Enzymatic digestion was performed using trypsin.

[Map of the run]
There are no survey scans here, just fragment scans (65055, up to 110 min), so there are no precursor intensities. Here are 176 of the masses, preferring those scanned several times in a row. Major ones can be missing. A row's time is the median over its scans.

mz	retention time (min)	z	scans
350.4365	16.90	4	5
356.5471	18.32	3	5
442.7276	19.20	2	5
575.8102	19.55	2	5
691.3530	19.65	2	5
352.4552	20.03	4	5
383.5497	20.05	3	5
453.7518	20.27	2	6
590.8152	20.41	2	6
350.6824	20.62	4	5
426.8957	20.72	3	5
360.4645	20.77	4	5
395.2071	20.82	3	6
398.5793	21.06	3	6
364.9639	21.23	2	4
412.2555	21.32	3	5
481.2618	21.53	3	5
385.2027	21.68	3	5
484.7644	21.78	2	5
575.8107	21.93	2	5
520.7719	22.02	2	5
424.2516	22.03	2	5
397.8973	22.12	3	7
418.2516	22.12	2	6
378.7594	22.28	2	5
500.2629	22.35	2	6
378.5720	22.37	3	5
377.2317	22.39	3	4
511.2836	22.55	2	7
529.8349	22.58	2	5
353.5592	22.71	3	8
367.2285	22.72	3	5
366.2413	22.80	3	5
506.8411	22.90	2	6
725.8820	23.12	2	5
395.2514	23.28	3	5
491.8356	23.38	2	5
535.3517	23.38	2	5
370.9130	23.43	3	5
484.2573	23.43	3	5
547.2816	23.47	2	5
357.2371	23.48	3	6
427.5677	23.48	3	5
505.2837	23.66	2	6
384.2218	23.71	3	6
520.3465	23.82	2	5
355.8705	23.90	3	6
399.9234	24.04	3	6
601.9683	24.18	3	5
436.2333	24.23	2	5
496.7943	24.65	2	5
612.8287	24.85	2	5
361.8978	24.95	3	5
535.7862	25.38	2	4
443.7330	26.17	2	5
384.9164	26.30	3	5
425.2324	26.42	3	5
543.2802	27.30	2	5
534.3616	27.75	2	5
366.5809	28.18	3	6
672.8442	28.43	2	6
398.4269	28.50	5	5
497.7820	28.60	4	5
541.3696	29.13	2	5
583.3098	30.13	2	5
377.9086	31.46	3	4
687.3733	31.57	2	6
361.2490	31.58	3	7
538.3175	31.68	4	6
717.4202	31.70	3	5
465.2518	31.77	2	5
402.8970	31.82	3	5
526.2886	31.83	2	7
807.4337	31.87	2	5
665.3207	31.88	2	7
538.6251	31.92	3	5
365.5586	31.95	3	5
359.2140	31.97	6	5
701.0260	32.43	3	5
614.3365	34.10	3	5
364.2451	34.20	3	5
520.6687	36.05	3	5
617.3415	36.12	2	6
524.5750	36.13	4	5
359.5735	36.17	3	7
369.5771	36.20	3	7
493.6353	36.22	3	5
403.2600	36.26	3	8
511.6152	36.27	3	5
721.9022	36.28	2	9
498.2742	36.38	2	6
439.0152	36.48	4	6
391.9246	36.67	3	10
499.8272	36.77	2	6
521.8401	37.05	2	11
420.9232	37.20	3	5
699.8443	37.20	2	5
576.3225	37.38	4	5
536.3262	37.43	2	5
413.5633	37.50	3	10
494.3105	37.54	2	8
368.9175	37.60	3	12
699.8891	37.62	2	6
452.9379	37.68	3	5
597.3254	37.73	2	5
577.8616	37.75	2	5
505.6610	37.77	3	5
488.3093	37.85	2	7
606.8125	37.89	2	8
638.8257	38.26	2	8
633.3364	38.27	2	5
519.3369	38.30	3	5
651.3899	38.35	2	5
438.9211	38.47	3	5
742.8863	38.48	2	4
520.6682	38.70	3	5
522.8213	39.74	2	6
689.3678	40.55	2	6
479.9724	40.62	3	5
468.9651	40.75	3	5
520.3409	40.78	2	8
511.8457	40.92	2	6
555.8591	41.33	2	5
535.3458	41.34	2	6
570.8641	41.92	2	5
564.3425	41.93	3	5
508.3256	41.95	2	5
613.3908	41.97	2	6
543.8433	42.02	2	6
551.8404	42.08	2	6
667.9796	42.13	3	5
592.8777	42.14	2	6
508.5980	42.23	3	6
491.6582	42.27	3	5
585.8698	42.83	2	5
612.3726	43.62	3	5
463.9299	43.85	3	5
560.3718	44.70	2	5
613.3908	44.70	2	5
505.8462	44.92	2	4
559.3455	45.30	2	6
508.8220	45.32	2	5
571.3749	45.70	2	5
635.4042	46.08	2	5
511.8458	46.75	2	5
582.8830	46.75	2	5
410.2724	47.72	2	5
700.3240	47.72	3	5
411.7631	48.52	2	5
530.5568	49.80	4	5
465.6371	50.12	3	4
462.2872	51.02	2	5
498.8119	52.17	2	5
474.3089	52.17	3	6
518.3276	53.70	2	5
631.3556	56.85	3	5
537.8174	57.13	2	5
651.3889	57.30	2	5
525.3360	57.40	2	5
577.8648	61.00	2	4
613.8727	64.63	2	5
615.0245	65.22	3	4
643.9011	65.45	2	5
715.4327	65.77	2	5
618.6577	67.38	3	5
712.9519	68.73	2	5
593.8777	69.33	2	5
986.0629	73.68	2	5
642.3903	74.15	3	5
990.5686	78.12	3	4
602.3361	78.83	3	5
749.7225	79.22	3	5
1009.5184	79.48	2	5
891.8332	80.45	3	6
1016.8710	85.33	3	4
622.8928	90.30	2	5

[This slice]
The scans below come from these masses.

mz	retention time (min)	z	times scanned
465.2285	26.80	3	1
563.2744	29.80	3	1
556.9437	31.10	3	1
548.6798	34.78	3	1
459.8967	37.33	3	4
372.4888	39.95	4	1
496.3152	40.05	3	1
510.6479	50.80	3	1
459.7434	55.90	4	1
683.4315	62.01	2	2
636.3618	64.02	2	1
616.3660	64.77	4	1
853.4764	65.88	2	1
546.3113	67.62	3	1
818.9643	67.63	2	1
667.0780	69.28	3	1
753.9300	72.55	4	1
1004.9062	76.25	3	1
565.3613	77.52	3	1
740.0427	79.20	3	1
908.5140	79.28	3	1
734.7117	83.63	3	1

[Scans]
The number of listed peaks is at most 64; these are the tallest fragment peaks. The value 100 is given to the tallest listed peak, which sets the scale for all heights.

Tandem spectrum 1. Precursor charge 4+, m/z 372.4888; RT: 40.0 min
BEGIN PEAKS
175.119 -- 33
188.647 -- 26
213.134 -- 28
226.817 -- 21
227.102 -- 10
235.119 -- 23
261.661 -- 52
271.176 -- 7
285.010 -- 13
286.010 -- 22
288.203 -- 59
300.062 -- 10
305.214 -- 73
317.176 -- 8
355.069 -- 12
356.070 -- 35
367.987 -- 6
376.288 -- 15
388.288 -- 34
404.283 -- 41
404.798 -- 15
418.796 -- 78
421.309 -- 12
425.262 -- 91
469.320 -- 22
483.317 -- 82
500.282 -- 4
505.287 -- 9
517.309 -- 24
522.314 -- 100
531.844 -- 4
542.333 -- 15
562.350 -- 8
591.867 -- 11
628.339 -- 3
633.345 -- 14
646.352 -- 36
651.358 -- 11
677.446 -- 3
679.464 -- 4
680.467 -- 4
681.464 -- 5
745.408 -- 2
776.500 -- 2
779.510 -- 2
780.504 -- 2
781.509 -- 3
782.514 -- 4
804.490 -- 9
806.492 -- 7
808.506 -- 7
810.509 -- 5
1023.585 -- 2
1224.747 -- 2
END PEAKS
Labelled peaks: 175.119 [y1] | 213.134 [y3²⁺] | 227.102 [internal EP] | 235.119 [internal PH] | 261.661 [y4²⁺] | 271.176 [y2-NH3] | 288.203 [y2] | 305.214 [tag ion] | 317.176 [y5-H2O²⁺] | 367.987 [p-H2O⁴⁺] | 376.288 [a1] | 404.283 [b1] | 418.796 [b2²⁺] | 425.262 [y3] | 483.317 [b3²⁺] | 505.287 [y4-NH3] | 522.314 [y4] | 531.844 [b4²⁺] | 542.333 [y6²⁺] | 562.350 [internal K[+304.2071]E] | 633.345 [y5-H2O] | 651.358 [y5]
Possible identities:
1. [+304.2071]-VK[+304.2071]EPHLR: confident, 99%

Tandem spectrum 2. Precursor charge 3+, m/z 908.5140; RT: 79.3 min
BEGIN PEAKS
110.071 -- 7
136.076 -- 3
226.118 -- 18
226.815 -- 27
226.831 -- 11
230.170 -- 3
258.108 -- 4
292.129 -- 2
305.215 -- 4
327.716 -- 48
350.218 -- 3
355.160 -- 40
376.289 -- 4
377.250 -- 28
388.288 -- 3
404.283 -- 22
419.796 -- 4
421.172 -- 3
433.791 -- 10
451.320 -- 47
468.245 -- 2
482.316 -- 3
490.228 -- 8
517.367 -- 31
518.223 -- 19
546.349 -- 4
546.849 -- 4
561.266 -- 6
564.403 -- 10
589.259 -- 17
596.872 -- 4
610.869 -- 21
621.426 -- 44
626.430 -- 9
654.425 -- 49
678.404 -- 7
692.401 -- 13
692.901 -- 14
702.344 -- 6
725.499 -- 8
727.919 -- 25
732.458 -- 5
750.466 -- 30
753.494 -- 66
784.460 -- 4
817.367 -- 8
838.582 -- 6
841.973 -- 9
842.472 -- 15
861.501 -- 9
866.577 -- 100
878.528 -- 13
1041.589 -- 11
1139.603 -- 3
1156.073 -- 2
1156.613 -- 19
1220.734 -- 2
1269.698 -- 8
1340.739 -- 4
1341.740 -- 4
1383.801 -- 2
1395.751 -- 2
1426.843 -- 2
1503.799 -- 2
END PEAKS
Labelled peaks: 110.071 [Imm-H] | 136.076 [Imm-Y] | 226.118 [internal PQ] | 258.108 [internal QE] | 292.129 [internal YQ] | 305.215 [tag ion] | 327.716 [b3²⁺] | 350.218 [internal LHV] | 355.160 [internal PQE] | 376.289 [a1] | 377.250 [b4²⁺] | 404.283 [b1] | 421.172 [internal QEY] | 433.791 [b5²⁺] | 451.320 [y1] | 468.245 [internal IPQE] | 482.316 [b6²⁺] | 517.367 [b2] | 518.223 [internal PQEY] | 546.349 [b7²⁺] | 546.849 [b7²⁺ iso1] | 564.403 [y2] | 589.259 [internal PQEYA] | 610.869 [b8²⁺] | 621.426 [y3] | 626.430 [a3] | 654.425 [b3] | 692.401 [b9²⁺] | 692.901 [b9²⁺ iso1] | 702.344 [internal PQEYAI] | 725.499 [a4] | 727.919 [b10²⁺] | 732.458 [y4-H2O] | 750.466 [y4] | 753.494 [b4] | 784.460 [b11²⁺] | 838.582 [a5] | 841.973 [b12²⁺] | 842.472 [b12²⁺ iso1] | 861.501 [y5-NH3] | 866.577 [b5] | 878.528 [y5] | 1041.589 [y6] | 1156.613 [y7] | 1220.734 [b8] | 1269.698 [y8] | 1340.739 [y9] | 1341.740 [y9 iso1] | 1383.801 [b9] | 1503.799 [y10]
Possible identities:
1. [+304.2071]-VLHVIPQEYAIDYQEGIK[+304.2071]: confident, 99%

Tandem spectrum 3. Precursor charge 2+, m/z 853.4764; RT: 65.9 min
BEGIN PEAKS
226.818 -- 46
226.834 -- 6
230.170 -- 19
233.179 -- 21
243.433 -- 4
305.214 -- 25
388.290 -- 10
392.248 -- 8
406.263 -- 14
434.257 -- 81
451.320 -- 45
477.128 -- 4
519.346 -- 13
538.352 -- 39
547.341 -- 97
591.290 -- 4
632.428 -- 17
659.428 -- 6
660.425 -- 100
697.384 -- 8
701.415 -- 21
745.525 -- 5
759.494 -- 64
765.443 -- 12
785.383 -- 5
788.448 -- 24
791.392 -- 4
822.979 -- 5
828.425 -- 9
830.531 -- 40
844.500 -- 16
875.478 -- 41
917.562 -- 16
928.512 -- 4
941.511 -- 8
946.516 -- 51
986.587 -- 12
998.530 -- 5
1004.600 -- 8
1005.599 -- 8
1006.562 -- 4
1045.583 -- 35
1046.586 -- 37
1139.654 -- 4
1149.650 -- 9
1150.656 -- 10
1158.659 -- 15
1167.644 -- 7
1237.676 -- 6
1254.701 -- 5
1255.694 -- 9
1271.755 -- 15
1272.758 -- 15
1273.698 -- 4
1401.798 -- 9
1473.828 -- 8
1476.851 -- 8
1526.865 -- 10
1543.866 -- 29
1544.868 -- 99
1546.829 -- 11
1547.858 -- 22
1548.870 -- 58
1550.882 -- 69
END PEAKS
Labelled peaks: 305.214 [tag ion] | 392.248 [b1] | 451.320 [y1] | 697.384 [b4] | 765.443 [y4] | 828.425 [b5] | 941.511 [b6] | 998.530 [b7] | 1167.644 [y8]
Possible identities:
1. [+304.2071]-SFGTMIGEQK[+304.2071]: probable, 90%
Another precursor seems to contribute: [+304.2071]-ELIVASSYSK[+304.2071]/2 at m/z 853.00, with 538.352 [y2] | 547.341 [b2] | 660.425 [b3] | 701.415 [y3] | 759.494 [b4] | 788.448 [y4] | 830.531 [b5] | 875.478 [y5] | 917.562 [b6] | 946.516 [y6] | 1004.600 [b7] | 1045.583 [y7] | 1271.755 [y9]

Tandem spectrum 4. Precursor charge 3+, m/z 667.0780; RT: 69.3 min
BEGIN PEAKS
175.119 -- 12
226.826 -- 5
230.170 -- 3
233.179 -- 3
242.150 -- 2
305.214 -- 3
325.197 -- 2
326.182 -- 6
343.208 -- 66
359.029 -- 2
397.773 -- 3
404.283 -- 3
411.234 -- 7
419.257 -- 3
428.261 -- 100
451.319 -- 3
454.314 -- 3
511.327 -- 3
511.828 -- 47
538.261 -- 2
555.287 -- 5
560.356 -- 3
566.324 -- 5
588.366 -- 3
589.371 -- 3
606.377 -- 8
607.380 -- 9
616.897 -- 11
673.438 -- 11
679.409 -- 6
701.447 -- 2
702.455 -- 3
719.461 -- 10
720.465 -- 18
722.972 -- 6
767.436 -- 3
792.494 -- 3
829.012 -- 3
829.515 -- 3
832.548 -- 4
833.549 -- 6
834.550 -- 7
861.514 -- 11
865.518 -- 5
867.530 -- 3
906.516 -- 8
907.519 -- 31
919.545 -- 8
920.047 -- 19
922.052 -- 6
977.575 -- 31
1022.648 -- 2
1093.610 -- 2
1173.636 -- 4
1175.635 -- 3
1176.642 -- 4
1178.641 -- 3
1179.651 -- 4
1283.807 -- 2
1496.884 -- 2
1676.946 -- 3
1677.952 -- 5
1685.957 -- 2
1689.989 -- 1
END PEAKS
Labelled peaks: 175.119 [y1] | 305.214 [tag ion] | 325.197 [y3-H2O] | 326.182 [y3-NH3] | 343.208 [y3] | 397.773 [b2²⁺] | 454.314 [b3²⁺] | 511.828 [b4²⁺] | 538.261 [y5-NH3] | 555.287 [y5] | 560.356 [b5²⁺] | 616.897 [b6²⁺] | 673.438 [b7²⁺] | 722.972 [b8²⁺] | 767.436 [y7] | 829.012 [b10²⁺] | 829.515 [b10²⁺ iso1] | 977.575 [y9] | 1022.648 [b4]
Possible identities:
1. [+304.2071]-GK[+304.2071]IDPILVPDPAR: confident, 99%
Another precursor seems to contribute: [+304.2071]-NFIIDPGVR/2 at m/z 667.89, with 428.261 [y4] | 566.324 [b2] | 679.409 [b3] | 792.494 [b4] | 907.519 [b5]

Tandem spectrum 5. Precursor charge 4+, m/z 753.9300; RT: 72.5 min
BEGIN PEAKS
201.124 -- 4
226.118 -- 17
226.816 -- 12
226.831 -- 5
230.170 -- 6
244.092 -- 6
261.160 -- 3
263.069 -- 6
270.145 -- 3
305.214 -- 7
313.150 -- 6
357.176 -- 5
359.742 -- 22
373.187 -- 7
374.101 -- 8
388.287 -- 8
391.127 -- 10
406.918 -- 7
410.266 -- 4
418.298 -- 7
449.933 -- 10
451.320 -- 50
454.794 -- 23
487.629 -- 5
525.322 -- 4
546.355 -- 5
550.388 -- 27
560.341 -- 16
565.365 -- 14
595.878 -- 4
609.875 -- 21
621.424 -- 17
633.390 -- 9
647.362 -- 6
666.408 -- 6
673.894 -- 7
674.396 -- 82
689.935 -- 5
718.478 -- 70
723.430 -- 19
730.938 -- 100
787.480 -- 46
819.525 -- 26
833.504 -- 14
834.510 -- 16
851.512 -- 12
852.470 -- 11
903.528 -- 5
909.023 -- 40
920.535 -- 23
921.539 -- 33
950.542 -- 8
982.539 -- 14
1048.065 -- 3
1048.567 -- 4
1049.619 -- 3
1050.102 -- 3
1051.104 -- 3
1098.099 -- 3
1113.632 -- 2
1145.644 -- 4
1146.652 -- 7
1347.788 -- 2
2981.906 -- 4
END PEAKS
Labelled peaks: 201.124 [internal VT] | 244.092 [internal QD] | 263.069 [internal DM[+15.9949]] | 270.145 [internal TPA] | 305.214 [tag ion] | 357.176 [internal IQD] | 359.742 [y4²⁺] | 391.127 [internal QDM[+15.9949]] | 410.266 [y5²⁺] | 451.320 [y1] | 454.794 [b3²⁺] | 525.322 [y7²⁺] | 550.388 [y2] | 560.341 [b5²⁺] | 609.875 [b6²⁺] | 621.424 [y3] | 674.396 [b7²⁺] | 718.478 [y4] | 730.938 [b8²⁺] | 787.480 [b9²⁺] | 819.525 [y5] | 851.512 [b10²⁺] | 909.023 [b11²⁺] | 982.539 [b12²⁺] | 1048.065 [b13²⁺] | 1048.567 [b13²⁺ iso1] | 1347.788 [b7]
Possible identities:
1. [+304.2071]-GNK[+304.2071]PNVELIQDM[+15.9949]MVTPAVK[+304.2071]: confident, 98%
Another precursor seems to contribute: [+304.2071]-LQSTVSPQFLEGTNK[+304.2071]/3 at m/z 753.10, with 546.355 [b2] | 565.365 [y2] | 633.390 [b3] | 666.408 [y3] | 723.430 [y4] | 833.504 [b5] | 852.470 [y5] | 920.535 [b6] | 1145.644 [b8]

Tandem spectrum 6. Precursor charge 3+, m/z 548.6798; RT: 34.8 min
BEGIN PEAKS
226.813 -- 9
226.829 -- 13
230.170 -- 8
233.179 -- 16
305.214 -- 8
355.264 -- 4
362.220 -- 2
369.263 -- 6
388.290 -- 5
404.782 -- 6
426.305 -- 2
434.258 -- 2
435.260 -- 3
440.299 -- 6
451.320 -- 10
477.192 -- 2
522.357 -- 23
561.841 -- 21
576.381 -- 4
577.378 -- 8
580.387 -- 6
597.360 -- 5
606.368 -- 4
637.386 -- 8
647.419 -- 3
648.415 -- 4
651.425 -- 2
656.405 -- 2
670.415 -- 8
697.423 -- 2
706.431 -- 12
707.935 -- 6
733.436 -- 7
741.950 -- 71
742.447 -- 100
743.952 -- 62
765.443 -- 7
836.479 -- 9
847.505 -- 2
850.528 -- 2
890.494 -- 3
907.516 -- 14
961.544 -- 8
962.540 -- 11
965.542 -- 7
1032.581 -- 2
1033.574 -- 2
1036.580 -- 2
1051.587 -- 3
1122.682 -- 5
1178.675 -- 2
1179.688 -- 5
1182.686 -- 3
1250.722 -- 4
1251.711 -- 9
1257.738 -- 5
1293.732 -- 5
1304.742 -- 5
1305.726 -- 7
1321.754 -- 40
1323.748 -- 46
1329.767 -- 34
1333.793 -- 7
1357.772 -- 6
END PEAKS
Labelled peaks: 305.214 [tag ion] | 369.263 [b1²⁺] | 404.782 [b2²⁺] | 440.299 [b3²⁺] | 451.320 [y1] | 522.357 [y2] | 561.841 [b5²⁺] | 597.360 [b6²⁺] | 637.386 [y3] | 765.443 [y4] | 836.479 [y5] | 890.494 [y6-NH3] | 907.516 [y6] | 1122.682 [b5]
Possible identities:
1. [+304.2071]-K[+304.2071]AAQDAK[+304.2071]: confident, 99%

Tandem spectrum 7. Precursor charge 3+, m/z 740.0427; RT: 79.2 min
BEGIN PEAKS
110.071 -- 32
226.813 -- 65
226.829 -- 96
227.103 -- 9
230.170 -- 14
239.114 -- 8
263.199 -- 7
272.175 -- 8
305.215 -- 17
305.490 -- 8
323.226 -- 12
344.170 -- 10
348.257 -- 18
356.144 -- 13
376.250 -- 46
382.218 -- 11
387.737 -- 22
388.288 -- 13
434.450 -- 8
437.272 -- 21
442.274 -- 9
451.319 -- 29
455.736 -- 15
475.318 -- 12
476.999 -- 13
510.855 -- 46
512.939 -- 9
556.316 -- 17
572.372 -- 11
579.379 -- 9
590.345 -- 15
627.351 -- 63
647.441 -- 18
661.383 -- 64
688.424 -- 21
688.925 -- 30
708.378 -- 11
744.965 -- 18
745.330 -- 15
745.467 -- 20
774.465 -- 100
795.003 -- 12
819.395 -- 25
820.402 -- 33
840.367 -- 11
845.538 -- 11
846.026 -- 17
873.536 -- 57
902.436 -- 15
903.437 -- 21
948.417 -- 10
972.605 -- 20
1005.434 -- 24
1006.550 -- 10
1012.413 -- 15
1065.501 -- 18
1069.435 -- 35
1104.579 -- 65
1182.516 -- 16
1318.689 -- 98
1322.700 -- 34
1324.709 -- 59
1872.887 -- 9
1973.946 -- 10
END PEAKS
Labelled peaks: 305.215 [tag ion] | 475.318 [b2] | 590.345 [b3] | 661.383 [b4] | 774.465 [b5] | 840.367 [y8-CH4SO] | 845.538 [a6] | 873.536 [b6] | 972.605 [b7] | 1012.413 [y10-CH4SO] | 1069.435 [y11-CH4SO] | 1182.516 [y12-CH4SO]
Possible identities:
1. [+304.2071]-GIDALVVIGGDGSYM[+15.9949]GAM[+15.9949]R: probable, 90%
Another precursor seems to contribute: [+304.2071]-APVAESFIWR/2 at m/z 740.42, with 572.372 [b3] | 708.378 [y5] | 1006.550 [b7] | 1104.579 [y9]

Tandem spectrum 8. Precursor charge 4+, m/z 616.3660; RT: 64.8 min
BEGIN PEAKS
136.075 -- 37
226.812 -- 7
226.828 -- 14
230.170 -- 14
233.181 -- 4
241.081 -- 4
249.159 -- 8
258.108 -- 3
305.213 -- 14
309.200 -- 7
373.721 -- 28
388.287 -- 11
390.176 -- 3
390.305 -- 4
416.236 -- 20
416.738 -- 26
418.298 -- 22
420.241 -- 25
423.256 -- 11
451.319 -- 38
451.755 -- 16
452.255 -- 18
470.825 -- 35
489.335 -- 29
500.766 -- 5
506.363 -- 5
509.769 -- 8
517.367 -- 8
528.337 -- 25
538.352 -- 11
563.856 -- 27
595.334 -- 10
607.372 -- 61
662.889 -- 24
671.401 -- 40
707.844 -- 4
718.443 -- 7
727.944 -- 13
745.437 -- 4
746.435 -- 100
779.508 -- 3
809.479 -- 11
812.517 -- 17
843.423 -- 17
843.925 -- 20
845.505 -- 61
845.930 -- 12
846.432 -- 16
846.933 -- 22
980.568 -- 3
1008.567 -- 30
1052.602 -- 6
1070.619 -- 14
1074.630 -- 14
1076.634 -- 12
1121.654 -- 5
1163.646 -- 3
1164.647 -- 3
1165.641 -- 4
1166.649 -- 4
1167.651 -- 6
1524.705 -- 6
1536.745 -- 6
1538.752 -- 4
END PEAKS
Labelled peaks: 136.075 [Imm-Y] | 258.108 [internal QE] | 305.213 [tag ion] | 390.305 [a1] | 418.298 [b1] | 451.319 [y1] | 470.825 [y3²⁺] | 489.335 [b2] | 528.337 [y4²⁺] | 563.856 [y5²⁺] | 607.372 [y6²⁺] | 662.889 [y7-NH3²⁺] | 671.401 [y7²⁺] | 718.443 [a4] | 727.944 [y8²⁺] | 746.435 [b4] | 809.479 [y9²⁺] | 845.505 [b5] | 980.568 [a6] | 1008.567 [b6] | 1121.654 [b7]
Possible identities:
1. [+304.2071]-LAQEVYIQSADGK[+304.2071]K[+304.2071]: confident, 99%

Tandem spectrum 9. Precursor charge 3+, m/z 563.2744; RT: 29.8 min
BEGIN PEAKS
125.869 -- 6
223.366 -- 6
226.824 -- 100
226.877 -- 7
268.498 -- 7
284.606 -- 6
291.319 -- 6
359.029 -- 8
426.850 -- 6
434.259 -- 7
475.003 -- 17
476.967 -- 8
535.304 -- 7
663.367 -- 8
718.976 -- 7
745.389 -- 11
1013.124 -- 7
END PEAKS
Labelled peaks: -
Possible identities: no peptide assigned

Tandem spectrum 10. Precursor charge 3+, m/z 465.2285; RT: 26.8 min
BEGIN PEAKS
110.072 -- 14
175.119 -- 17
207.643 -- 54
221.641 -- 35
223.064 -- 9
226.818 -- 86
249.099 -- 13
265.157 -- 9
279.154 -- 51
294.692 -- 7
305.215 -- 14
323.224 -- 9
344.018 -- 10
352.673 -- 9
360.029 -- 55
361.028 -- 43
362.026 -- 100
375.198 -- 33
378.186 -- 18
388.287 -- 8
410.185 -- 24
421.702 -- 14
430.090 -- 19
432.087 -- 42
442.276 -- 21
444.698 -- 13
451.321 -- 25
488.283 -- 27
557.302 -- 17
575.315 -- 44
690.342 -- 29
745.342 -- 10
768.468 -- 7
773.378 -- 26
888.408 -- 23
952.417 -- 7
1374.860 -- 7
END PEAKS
Labelled peaks: 110.072 [Imm-H] | 175.119 [y1] | 221.641 [b1²⁺] | 279.154 [b2²⁺] | 305.215 [tag ion] | 352.673 [b3²⁺] | 375.198 [y3] | 410.185 [b4²⁺] | 442.276 [b1] | 444.698 [b5-H2O²⁺] | 488.283 [y4] | 557.302 [b2] | 575.315 [y5] | 690.342 [y6] | 773.378 [y7-CH4SO] | 888.408 [y8-CH4SO]
Possible identities:
1. [+304.2071]-HDM[+15.9949]DSLAER: confident, 99%

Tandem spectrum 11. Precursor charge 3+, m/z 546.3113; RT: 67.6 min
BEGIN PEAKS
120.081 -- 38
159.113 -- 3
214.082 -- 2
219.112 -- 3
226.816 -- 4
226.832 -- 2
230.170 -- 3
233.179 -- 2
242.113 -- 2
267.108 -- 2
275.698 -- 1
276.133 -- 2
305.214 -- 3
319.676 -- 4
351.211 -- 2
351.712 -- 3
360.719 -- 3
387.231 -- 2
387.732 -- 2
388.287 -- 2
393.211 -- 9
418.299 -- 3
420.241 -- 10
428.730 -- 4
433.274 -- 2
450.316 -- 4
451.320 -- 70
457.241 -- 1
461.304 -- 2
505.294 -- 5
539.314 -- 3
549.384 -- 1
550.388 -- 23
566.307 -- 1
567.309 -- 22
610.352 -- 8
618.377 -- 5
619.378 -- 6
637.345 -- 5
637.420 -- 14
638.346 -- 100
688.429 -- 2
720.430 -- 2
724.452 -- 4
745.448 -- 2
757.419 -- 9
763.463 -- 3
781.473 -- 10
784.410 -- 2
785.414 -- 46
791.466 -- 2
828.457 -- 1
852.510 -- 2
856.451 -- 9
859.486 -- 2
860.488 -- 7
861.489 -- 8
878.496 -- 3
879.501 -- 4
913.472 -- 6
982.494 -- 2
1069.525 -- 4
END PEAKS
Labelled peaks: 120.081 [Imm-F] | 219.112 [internal FA] | 275.698 [y2²⁺] | 276.133 [internal FAG] | 305.214 [tag ion] | 420.241 [b1] | 451.320 [y1] | 539.314 [a2] | 550.388 [y2] | 567.309 [b2] | 610.352 [a3] | 637.420 [y3] | 638.346 [b3] | 724.452 [y4] | 757.419 [a4] | 763.463 [y5-H2O] | 781.473 [y5] | 785.414 [b4] | 828.457 [a5] | 852.510 [y6] | 856.451 [b5] | 913.472 [b6] | 982.494 [b7-H2O] | 1069.525 [b8-H2O]
Possible identities:
1. [+304.2071]-DFAFAGSSVK[+304.2071]: confident, 99%

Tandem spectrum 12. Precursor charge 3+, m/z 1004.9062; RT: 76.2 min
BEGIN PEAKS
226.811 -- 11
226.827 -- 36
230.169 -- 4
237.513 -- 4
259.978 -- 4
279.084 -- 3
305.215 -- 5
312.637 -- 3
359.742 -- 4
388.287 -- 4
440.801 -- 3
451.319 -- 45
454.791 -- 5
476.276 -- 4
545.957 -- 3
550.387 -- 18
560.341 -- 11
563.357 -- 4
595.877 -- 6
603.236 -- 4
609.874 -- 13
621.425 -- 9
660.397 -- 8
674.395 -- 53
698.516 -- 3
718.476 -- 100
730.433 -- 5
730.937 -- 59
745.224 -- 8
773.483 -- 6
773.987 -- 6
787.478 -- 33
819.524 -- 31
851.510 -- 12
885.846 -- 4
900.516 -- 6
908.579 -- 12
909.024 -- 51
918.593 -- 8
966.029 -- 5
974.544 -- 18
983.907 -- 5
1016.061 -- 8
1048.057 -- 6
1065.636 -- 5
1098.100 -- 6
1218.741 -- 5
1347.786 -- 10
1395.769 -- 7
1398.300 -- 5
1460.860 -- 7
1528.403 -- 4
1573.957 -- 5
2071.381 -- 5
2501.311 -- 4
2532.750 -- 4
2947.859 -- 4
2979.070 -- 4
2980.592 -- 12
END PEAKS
Same neutral mass as scan 5, at another charge, but 4 min later. A modification may sit on another residue here, which would move the fragments between the two sites. Recurring here: that scan's b11²⁺, b13²⁺, y1, y2, y3, y4, y4²⁺ and y5.
Labelled peaks: 279.084 [internal MM[+15.9949]] | 305.215 [tag ion] | 359.742 [y4²⁺] | 451.319 [y1] | 454.791 [b3²⁺] | 476.276 [b2] | 550.387 [y2] | 560.341 [b5²⁺] | 609.874 [b6²⁺] | 621.425 [y3] | 674.395 [b7²⁺] | 718.476 [y4] | 730.937 [b8²⁺] | 787.478 [b9²⁺] | 819.524 [y5] | 851.510 [b10²⁺] | 900.516 [b11-NH3²⁺] | 908.579 [b3] | 909.024 [b11²⁺] | 918.593 [y6] | 966.029 [b12-NH3²⁺] | 974.544 [b12²⁺] | 1048.057 [b13²⁺] | 1065.636 [y7] | 1218.741 [b6] | 1347.786 [b7] | 1460.860 [b8] | 1573.957 [b9]
Possible identities:
1. [+304.2071]-GNK[+304.2071]PNVELIQDMM[+15.9949]VTPAVK[+304.2071]: confident, 98%

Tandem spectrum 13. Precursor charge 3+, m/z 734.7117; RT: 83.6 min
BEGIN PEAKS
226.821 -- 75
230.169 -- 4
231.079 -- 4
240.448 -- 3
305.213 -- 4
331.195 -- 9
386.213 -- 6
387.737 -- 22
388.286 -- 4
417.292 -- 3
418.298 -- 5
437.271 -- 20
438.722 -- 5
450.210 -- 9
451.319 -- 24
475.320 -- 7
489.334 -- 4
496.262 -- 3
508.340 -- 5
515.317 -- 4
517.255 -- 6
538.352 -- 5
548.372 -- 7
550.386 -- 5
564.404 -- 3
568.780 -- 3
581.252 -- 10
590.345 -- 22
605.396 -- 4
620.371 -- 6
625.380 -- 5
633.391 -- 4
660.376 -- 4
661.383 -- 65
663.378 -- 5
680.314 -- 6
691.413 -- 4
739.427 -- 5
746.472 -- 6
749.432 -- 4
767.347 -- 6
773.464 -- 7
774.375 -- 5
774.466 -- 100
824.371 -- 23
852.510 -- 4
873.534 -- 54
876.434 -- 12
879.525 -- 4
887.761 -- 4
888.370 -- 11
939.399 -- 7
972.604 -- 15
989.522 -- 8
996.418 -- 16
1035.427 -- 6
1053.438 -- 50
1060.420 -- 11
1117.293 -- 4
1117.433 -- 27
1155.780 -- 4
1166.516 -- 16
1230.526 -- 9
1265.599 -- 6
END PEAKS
Relative to scan 7, the neutral mass is about 15.99 Da lighter. The peaks in common include that scan's b2, b3, b4, b5, b6 and b7.
Labelled peaks: 305.213 [tag ion] | 386.213 [y4-CH4SO] | 450.210 [y4] | 475.320 [b2] | 517.255 [y5-CH4SO] | 581.252 [y5] | 590.345 [b3] | 633.391 [a4] | 661.383 [b4] | 680.314 [y6-CH4SO] | 746.472 [a5] | 767.347 [y7-CH4SO] | 774.466 [b5] | 824.371 [y8-CH4SO] | 873.534 [b6] | 888.370 [y8] | 939.399 [y9-CH4SO] | 972.604 [b7] | 996.418 [y10-CH4SO] | 1053.438 [y11-CH4SO] | 1060.420 [y10] | 1117.433 [y11] | 1166.516 [y12-CH4SO] | 1230.526 [y12] | 1265.599 [y13-CH4SO]
Possible identities:
1. [+304.2071]-GIDALVVIGGDGSYMGAM[+15.9949]R: probable, 85%
2. [+304.2071]-GIDALVVIGGDGSYM[+15.9949]GAMR: unlikely, 10%

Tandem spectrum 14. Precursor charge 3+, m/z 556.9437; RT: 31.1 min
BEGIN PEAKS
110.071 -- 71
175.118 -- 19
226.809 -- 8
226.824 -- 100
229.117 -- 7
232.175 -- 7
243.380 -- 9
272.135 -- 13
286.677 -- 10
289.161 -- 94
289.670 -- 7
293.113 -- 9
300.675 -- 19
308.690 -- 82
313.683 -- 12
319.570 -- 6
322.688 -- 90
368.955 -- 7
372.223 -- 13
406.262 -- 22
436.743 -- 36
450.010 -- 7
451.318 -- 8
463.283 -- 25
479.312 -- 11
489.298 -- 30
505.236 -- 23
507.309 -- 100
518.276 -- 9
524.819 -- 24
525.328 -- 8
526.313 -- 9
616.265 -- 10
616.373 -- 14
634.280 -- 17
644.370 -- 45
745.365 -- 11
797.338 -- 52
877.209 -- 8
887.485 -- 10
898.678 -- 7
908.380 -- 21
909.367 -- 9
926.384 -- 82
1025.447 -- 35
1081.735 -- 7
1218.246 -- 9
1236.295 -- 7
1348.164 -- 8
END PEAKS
Labelled peaks: 110.071 [Imm-H] | 175.118 [y1] | 229.117 [internal VE] | 272.135 [y2-NH3] | 289.161 [y2] | 293.113 [internal EY] | 313.683 [b3-H2O²⁺] | 322.688 [b3²⁺] | 372.223 [b4²⁺] | 406.262 [b1] | 436.743 [b5²⁺] | 479.312 [a2] | 489.298 [b2-H2O] | 505.236 [y4] | 507.309 [b2] | 518.276 [b6²⁺] | 616.265 [y5-H2O] | 616.373 [a3] | 634.280 [y5] | 644.370 [b3] | 797.338 [y6] | 908.380 [y7-H2O] | 909.367 [y7-NH3] | 926.384 [y7] | 1025.447 [y8]
Possible identities:
1. [+304.2071]-TTHVEYETDNR: confident, 99%

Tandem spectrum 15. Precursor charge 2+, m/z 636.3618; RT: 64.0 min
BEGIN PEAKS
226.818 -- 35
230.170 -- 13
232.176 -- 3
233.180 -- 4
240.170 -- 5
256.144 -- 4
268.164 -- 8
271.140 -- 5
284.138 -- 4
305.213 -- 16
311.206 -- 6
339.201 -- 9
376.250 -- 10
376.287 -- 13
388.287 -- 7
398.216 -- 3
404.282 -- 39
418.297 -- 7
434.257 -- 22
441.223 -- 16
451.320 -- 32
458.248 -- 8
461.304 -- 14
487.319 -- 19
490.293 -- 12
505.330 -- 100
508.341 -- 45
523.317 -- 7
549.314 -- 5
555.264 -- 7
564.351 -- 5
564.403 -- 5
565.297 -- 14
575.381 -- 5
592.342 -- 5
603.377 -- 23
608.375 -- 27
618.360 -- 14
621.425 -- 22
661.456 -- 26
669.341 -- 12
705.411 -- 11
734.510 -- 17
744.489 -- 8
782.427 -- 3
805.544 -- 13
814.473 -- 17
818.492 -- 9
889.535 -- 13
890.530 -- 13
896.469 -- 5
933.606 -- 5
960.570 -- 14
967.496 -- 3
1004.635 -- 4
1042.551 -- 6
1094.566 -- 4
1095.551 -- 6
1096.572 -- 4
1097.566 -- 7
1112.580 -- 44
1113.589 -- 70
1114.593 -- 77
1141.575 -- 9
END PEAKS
Labelled peaks: 305.213 [tag ion] | 376.250 [b1] | 441.223 [y3-NH3] | 458.248 [y3] | 490.293 [b2] | 555.264 [y4-NH3] | 575.381 [a3] | 603.377 [b3] | 669.341 [y5] | 782.427 [y6] | 814.473 [b5] | 896.469 [y7]
Possible identities:
1. [+304.2071]-ANLPNPWR: probable, 90%
Another precursor seems to contribute: [+304.2071]-LADTIAAHM[+15.9949]PLK[+304.2071]/3 at m/z 635.71, with 451.320 [y1] | 564.403 [y2] | 661.456 [y3] | 705.411 [b4] | 818.492 [b5] | 960.570 [b7]

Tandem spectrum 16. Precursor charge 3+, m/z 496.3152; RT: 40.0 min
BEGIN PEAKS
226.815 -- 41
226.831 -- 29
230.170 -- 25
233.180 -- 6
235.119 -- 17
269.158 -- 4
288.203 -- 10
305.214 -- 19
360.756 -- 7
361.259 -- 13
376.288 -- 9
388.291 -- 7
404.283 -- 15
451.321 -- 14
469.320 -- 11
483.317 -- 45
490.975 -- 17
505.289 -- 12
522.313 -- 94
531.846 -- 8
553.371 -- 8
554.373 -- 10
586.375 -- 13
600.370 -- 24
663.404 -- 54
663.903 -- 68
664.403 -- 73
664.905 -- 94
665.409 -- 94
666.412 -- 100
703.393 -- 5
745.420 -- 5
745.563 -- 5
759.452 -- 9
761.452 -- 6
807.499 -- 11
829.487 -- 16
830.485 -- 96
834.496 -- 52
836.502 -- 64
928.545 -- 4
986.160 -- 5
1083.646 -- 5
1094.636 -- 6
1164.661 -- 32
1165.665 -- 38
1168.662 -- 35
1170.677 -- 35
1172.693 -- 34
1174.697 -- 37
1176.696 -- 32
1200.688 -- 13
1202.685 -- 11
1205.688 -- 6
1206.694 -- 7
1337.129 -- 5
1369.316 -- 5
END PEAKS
The same neutral mass as scan 1, in a different charge state and at about the same time. The peaks in common include that scan's b1, b3²⁺, b4²⁺, y2 and y4.
Labelled peaks: 288.203 [y2] | 305.214 [tag ion] | 376.288 [a1] | 404.283 [b1] | 483.317 [b3²⁺] | 505.289 [y4-NH3] | 522.313 [y4] | 531.846 [b4²⁺] | 600.370 [b5²⁺] | 1083.646 [y6]
Possible identities:
1. [+304.2071]-VK[+304.2071]EPHLR: probable, 85%

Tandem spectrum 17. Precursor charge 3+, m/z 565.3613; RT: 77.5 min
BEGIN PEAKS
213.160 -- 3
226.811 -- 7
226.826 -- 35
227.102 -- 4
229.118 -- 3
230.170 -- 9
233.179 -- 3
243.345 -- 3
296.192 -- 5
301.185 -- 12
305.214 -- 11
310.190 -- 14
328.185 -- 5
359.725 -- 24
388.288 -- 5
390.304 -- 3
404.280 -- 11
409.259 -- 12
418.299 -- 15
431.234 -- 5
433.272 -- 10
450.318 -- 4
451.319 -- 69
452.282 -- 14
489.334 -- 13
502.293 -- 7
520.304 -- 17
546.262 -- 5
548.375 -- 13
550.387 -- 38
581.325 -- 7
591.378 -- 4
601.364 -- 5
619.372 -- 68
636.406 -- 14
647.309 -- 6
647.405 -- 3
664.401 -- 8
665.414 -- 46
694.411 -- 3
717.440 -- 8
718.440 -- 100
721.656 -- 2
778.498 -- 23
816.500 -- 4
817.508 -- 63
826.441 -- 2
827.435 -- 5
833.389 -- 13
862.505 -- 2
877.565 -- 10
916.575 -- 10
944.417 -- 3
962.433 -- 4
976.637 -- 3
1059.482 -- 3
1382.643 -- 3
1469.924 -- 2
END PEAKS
Labelled peaks: 213.160 [internal VL] | 229.118 [internal LD] | 305.214 [tag ion] | 328.185 [internal VLD] | 433.272 [b1] | 451.319 [y1] | 502.293 [b2-H2O] | 520.304 [b2] | 550.387 [y2] | 591.378 [a3] | 601.364 [b3-H2O] | 619.372 [b3] | 647.405 [y3-H2O] | 665.414 [y3] | 718.440 [b4] | 778.498 [y4] | 817.508 [b5] | 877.565 [y5] | 916.575 [b6] | 976.637 [y6]
Possible identities:
1. [+304.2071]-QSVVVVLDVK[+304.2071]: confident, 99%
Another precursor seems to contribute: [+304.2071]-LAFPEWTDQQR/3 at m/z 565.63, with 431.234 [y3] | 489.334 [b2] | 546.262 [y4] | 636.406 [b3] | 647.309 [y5] | 833.389 [y6] | 962.433 [y7] | 1059.482 [y8]

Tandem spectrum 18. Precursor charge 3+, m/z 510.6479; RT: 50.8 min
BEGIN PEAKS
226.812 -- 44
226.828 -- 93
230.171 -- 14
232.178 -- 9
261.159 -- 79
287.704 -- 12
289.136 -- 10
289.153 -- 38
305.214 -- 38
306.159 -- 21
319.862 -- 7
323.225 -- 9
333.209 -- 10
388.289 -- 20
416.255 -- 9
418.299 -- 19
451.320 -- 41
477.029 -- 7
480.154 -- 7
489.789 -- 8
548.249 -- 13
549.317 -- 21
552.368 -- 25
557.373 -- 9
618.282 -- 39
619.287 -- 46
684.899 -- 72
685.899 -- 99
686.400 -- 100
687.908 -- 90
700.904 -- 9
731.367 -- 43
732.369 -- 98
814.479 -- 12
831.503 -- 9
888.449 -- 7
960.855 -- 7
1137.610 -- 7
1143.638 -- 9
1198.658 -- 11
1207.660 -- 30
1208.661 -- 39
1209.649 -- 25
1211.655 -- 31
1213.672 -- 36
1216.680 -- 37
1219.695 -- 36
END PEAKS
Labelled peaks: 287.704 [b2²⁺] | 305.214 [tag ion] | 416.255 [b4²⁺] | 418.299 [b1] | 451.320 [y1] | 489.789 [b5²⁺] | 552.368 [y2] | 557.373 [b2-NH3] | 814.479 [b4-NH3] | 831.503 [b4]
Possible identities:
1. [+304.2071]-LRQEFTK[+304.2071]: probable, 90%

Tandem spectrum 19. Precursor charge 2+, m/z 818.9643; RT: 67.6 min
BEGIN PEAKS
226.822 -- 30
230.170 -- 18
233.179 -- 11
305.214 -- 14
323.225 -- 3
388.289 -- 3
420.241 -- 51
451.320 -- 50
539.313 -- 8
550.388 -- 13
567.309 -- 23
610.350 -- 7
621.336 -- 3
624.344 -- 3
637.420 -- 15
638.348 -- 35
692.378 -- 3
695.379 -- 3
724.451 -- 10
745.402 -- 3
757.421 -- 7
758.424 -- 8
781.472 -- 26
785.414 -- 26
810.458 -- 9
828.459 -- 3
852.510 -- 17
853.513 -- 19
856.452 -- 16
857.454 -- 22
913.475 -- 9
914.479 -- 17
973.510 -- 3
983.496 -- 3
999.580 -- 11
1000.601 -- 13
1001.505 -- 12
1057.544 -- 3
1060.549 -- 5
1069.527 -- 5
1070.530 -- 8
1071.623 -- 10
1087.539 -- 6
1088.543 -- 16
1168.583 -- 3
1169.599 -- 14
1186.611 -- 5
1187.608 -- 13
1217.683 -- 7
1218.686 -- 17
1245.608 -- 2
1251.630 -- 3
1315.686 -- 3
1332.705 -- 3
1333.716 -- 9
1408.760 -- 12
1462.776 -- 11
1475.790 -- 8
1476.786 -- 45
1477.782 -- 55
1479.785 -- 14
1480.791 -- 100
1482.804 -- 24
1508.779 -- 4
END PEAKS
Same neutral mass as scan 11, in a different charge state and at about the same time. Recurring here: that scan's b5, b6, y1, y2, y3, y4, y5 and y6.
Labelled peaks: 305.214 [tag ion] | 420.241 [b1] | 451.320 [y1] | 539.313 [a2] | 550.388 [y2] | 567.309 [b2] | 610.350 [a3] | 637.420 [y3] | 638.348 [b3] | 724.451 [y4] | 757.421 [a4] | 781.472 [y5] | 785.414 [b4] | 828.459 [a5] | 852.510 [y6] | 856.452 [b5] | 913.475 [b6] | 999.580 [y7] | 1069.527 [b8-H2O] | 1087.539 [b8] | 1186.611 [b9] | 1217.683 [y9]
Possible identities:
1. [+304.2071]-DFAFAGSSVK[+304.2071]: confident, 99%

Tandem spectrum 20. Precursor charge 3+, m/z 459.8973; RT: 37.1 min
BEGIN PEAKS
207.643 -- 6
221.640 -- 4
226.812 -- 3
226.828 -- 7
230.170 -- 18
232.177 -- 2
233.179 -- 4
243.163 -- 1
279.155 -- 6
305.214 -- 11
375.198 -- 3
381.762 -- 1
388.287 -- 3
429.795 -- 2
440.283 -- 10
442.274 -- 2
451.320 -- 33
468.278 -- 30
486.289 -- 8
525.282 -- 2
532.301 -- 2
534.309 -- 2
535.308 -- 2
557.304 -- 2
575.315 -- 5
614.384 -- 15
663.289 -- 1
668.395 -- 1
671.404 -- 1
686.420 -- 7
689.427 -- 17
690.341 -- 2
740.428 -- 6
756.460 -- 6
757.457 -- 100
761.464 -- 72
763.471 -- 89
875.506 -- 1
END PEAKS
Relative to scan 10, this peptide measures about 15.99 Da lighter. Shared peaks include that scan's b1, b1²⁺, b2, b2²⁺, y3, y5 and y6.
Labelled peaks: 221.640 [b1²⁺] | 279.155 [b2²⁺] | 305.214 [tag ion] | 375.198 [y3] | 442.274 [b1] | 557.304 [b2] | 575.315 [y5] | 690.341 [y6]
Possible identities:
1. [+304.2071]-HDMDSLAER: probable, 90%

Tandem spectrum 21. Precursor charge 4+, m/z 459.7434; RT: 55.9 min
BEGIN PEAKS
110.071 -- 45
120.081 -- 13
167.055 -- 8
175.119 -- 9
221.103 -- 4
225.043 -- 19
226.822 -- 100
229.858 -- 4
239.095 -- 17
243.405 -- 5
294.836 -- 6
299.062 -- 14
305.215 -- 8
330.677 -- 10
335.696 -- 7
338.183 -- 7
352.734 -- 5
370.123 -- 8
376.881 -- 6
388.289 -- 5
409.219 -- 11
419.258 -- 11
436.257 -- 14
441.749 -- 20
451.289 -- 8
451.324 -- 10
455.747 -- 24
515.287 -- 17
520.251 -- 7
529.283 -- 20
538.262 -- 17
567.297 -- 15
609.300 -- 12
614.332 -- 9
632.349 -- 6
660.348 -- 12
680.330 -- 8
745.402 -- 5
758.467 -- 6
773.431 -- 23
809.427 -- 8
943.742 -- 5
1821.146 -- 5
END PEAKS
Labelled peaks: 110.071 [Imm-H] | 120.081 [Imm-F] | 175.119 [y1] | 305.215 [tag ion] | 330.677 [b3²⁺] | 338.183 [y2] | 409.219 [y3] | 436.257 [b1] | 455.747 [b5²⁺] | 520.251 [y4-H2O] | 529.283 [b6²⁺] | 538.262 [y4] | 609.300 [y5] | 614.332 [b8²⁺] | 632.349 [a3] | 660.348 [b3] | 773.431 [b4]
Possible identities:
1. [+304.2071]-MSHLHFVAAEAYR: confident, 99%

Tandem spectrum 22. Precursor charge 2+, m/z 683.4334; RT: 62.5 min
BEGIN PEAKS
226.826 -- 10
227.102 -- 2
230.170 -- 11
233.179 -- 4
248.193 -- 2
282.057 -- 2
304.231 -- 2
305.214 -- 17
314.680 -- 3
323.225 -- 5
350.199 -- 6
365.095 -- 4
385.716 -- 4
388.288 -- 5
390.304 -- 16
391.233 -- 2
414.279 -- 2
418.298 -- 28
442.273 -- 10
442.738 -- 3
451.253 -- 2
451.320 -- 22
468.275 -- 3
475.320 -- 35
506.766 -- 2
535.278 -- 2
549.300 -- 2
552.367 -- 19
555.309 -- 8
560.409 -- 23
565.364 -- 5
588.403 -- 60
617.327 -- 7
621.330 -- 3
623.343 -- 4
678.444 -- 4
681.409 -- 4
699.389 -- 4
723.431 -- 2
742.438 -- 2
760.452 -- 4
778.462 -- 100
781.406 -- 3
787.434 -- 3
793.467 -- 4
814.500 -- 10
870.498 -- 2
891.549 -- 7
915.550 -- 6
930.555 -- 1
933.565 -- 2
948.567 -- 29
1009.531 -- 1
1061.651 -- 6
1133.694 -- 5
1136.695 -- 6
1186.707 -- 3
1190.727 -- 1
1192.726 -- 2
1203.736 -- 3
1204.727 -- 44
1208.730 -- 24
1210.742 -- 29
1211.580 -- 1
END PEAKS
Labelled peaks: 227.102 [internal PE] | 305.214 [tag ion] | 390.304 [a1] | 418.298 [b1] | 451.320 [y1] | 475.320 [b2] | 552.367 [y2] | 560.409 [a3] | 588.403 [b3] | 681.409 [y3] | 760.452 [y4-H2O] | 778.462 [y4] | 814.500 [b5] | 891.549 [y5] | 915.550 [b6] | 930.555 [y6-H2O] | 948.567 [y6]
Possible identities:
1. [+304.2071]-IGLPETK[+304.2071]: confident, 99%

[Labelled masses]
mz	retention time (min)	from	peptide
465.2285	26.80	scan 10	[+304.2071]-HDM[+15.9949]DSLAER
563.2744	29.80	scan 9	unassigned
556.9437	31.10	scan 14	[+304.2071]-TTHVEYETDNR
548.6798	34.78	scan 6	[+304.2071]-K[+304.2071]AAQDAK[+304.2071]
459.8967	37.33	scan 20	[+304.2071]-HDMDSLAER
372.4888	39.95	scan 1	[+304.2071]-VK[+304.2071]EPHLR
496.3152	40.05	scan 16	[+304.2071]-VK[+304.2071]EPHLR
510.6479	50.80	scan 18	[+304.2071]-LRQEFTK[+304.2071]
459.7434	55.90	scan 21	[+304.2071]-MSHLHFVAAEAYR
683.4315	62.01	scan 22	[+304.2071]-IGLPETK[+304.2071]
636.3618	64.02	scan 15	[+304.2071]-ANLPNPWR
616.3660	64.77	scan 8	[+304.2071]-LAQEVYIQSADGK[+304.2071]K[+304.2071]
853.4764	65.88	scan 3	[+304.2071]-SFGTMIGEQK[+304.2071]
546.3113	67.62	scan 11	[+304.2071]-DFAFAGSSVK[+304.2071]
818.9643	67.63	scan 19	[+304.2071]-DFAFAGSSVK[+304.2071]
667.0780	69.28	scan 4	[+304.2071]-GK[+304.2071]IDPILVPDPAR
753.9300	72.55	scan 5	[+304.2071]-GNK[+304.2071]PNVELIQDM[+15.9949]MVTPAVK[+304.2071]
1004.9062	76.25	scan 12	[+304.2071]-GNK[+304.2071]PNVELIQDMM[+15.9949]VTPAVK[+304.2071]
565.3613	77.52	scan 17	[+304.2071]-QSVVVVLDVK[+304.2071]
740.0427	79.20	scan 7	[+304.2071]-GIDALVVIGGDGSYM[+15.9949]GAM[+15.9949]R
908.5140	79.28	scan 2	[+304.2071]-VLHVIPQEYAIDYQEGIK[+304.2071]
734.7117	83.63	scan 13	[+304.2071]-GIDALVVIGGDGSYMGAM[+15.9949]R (site uncertain)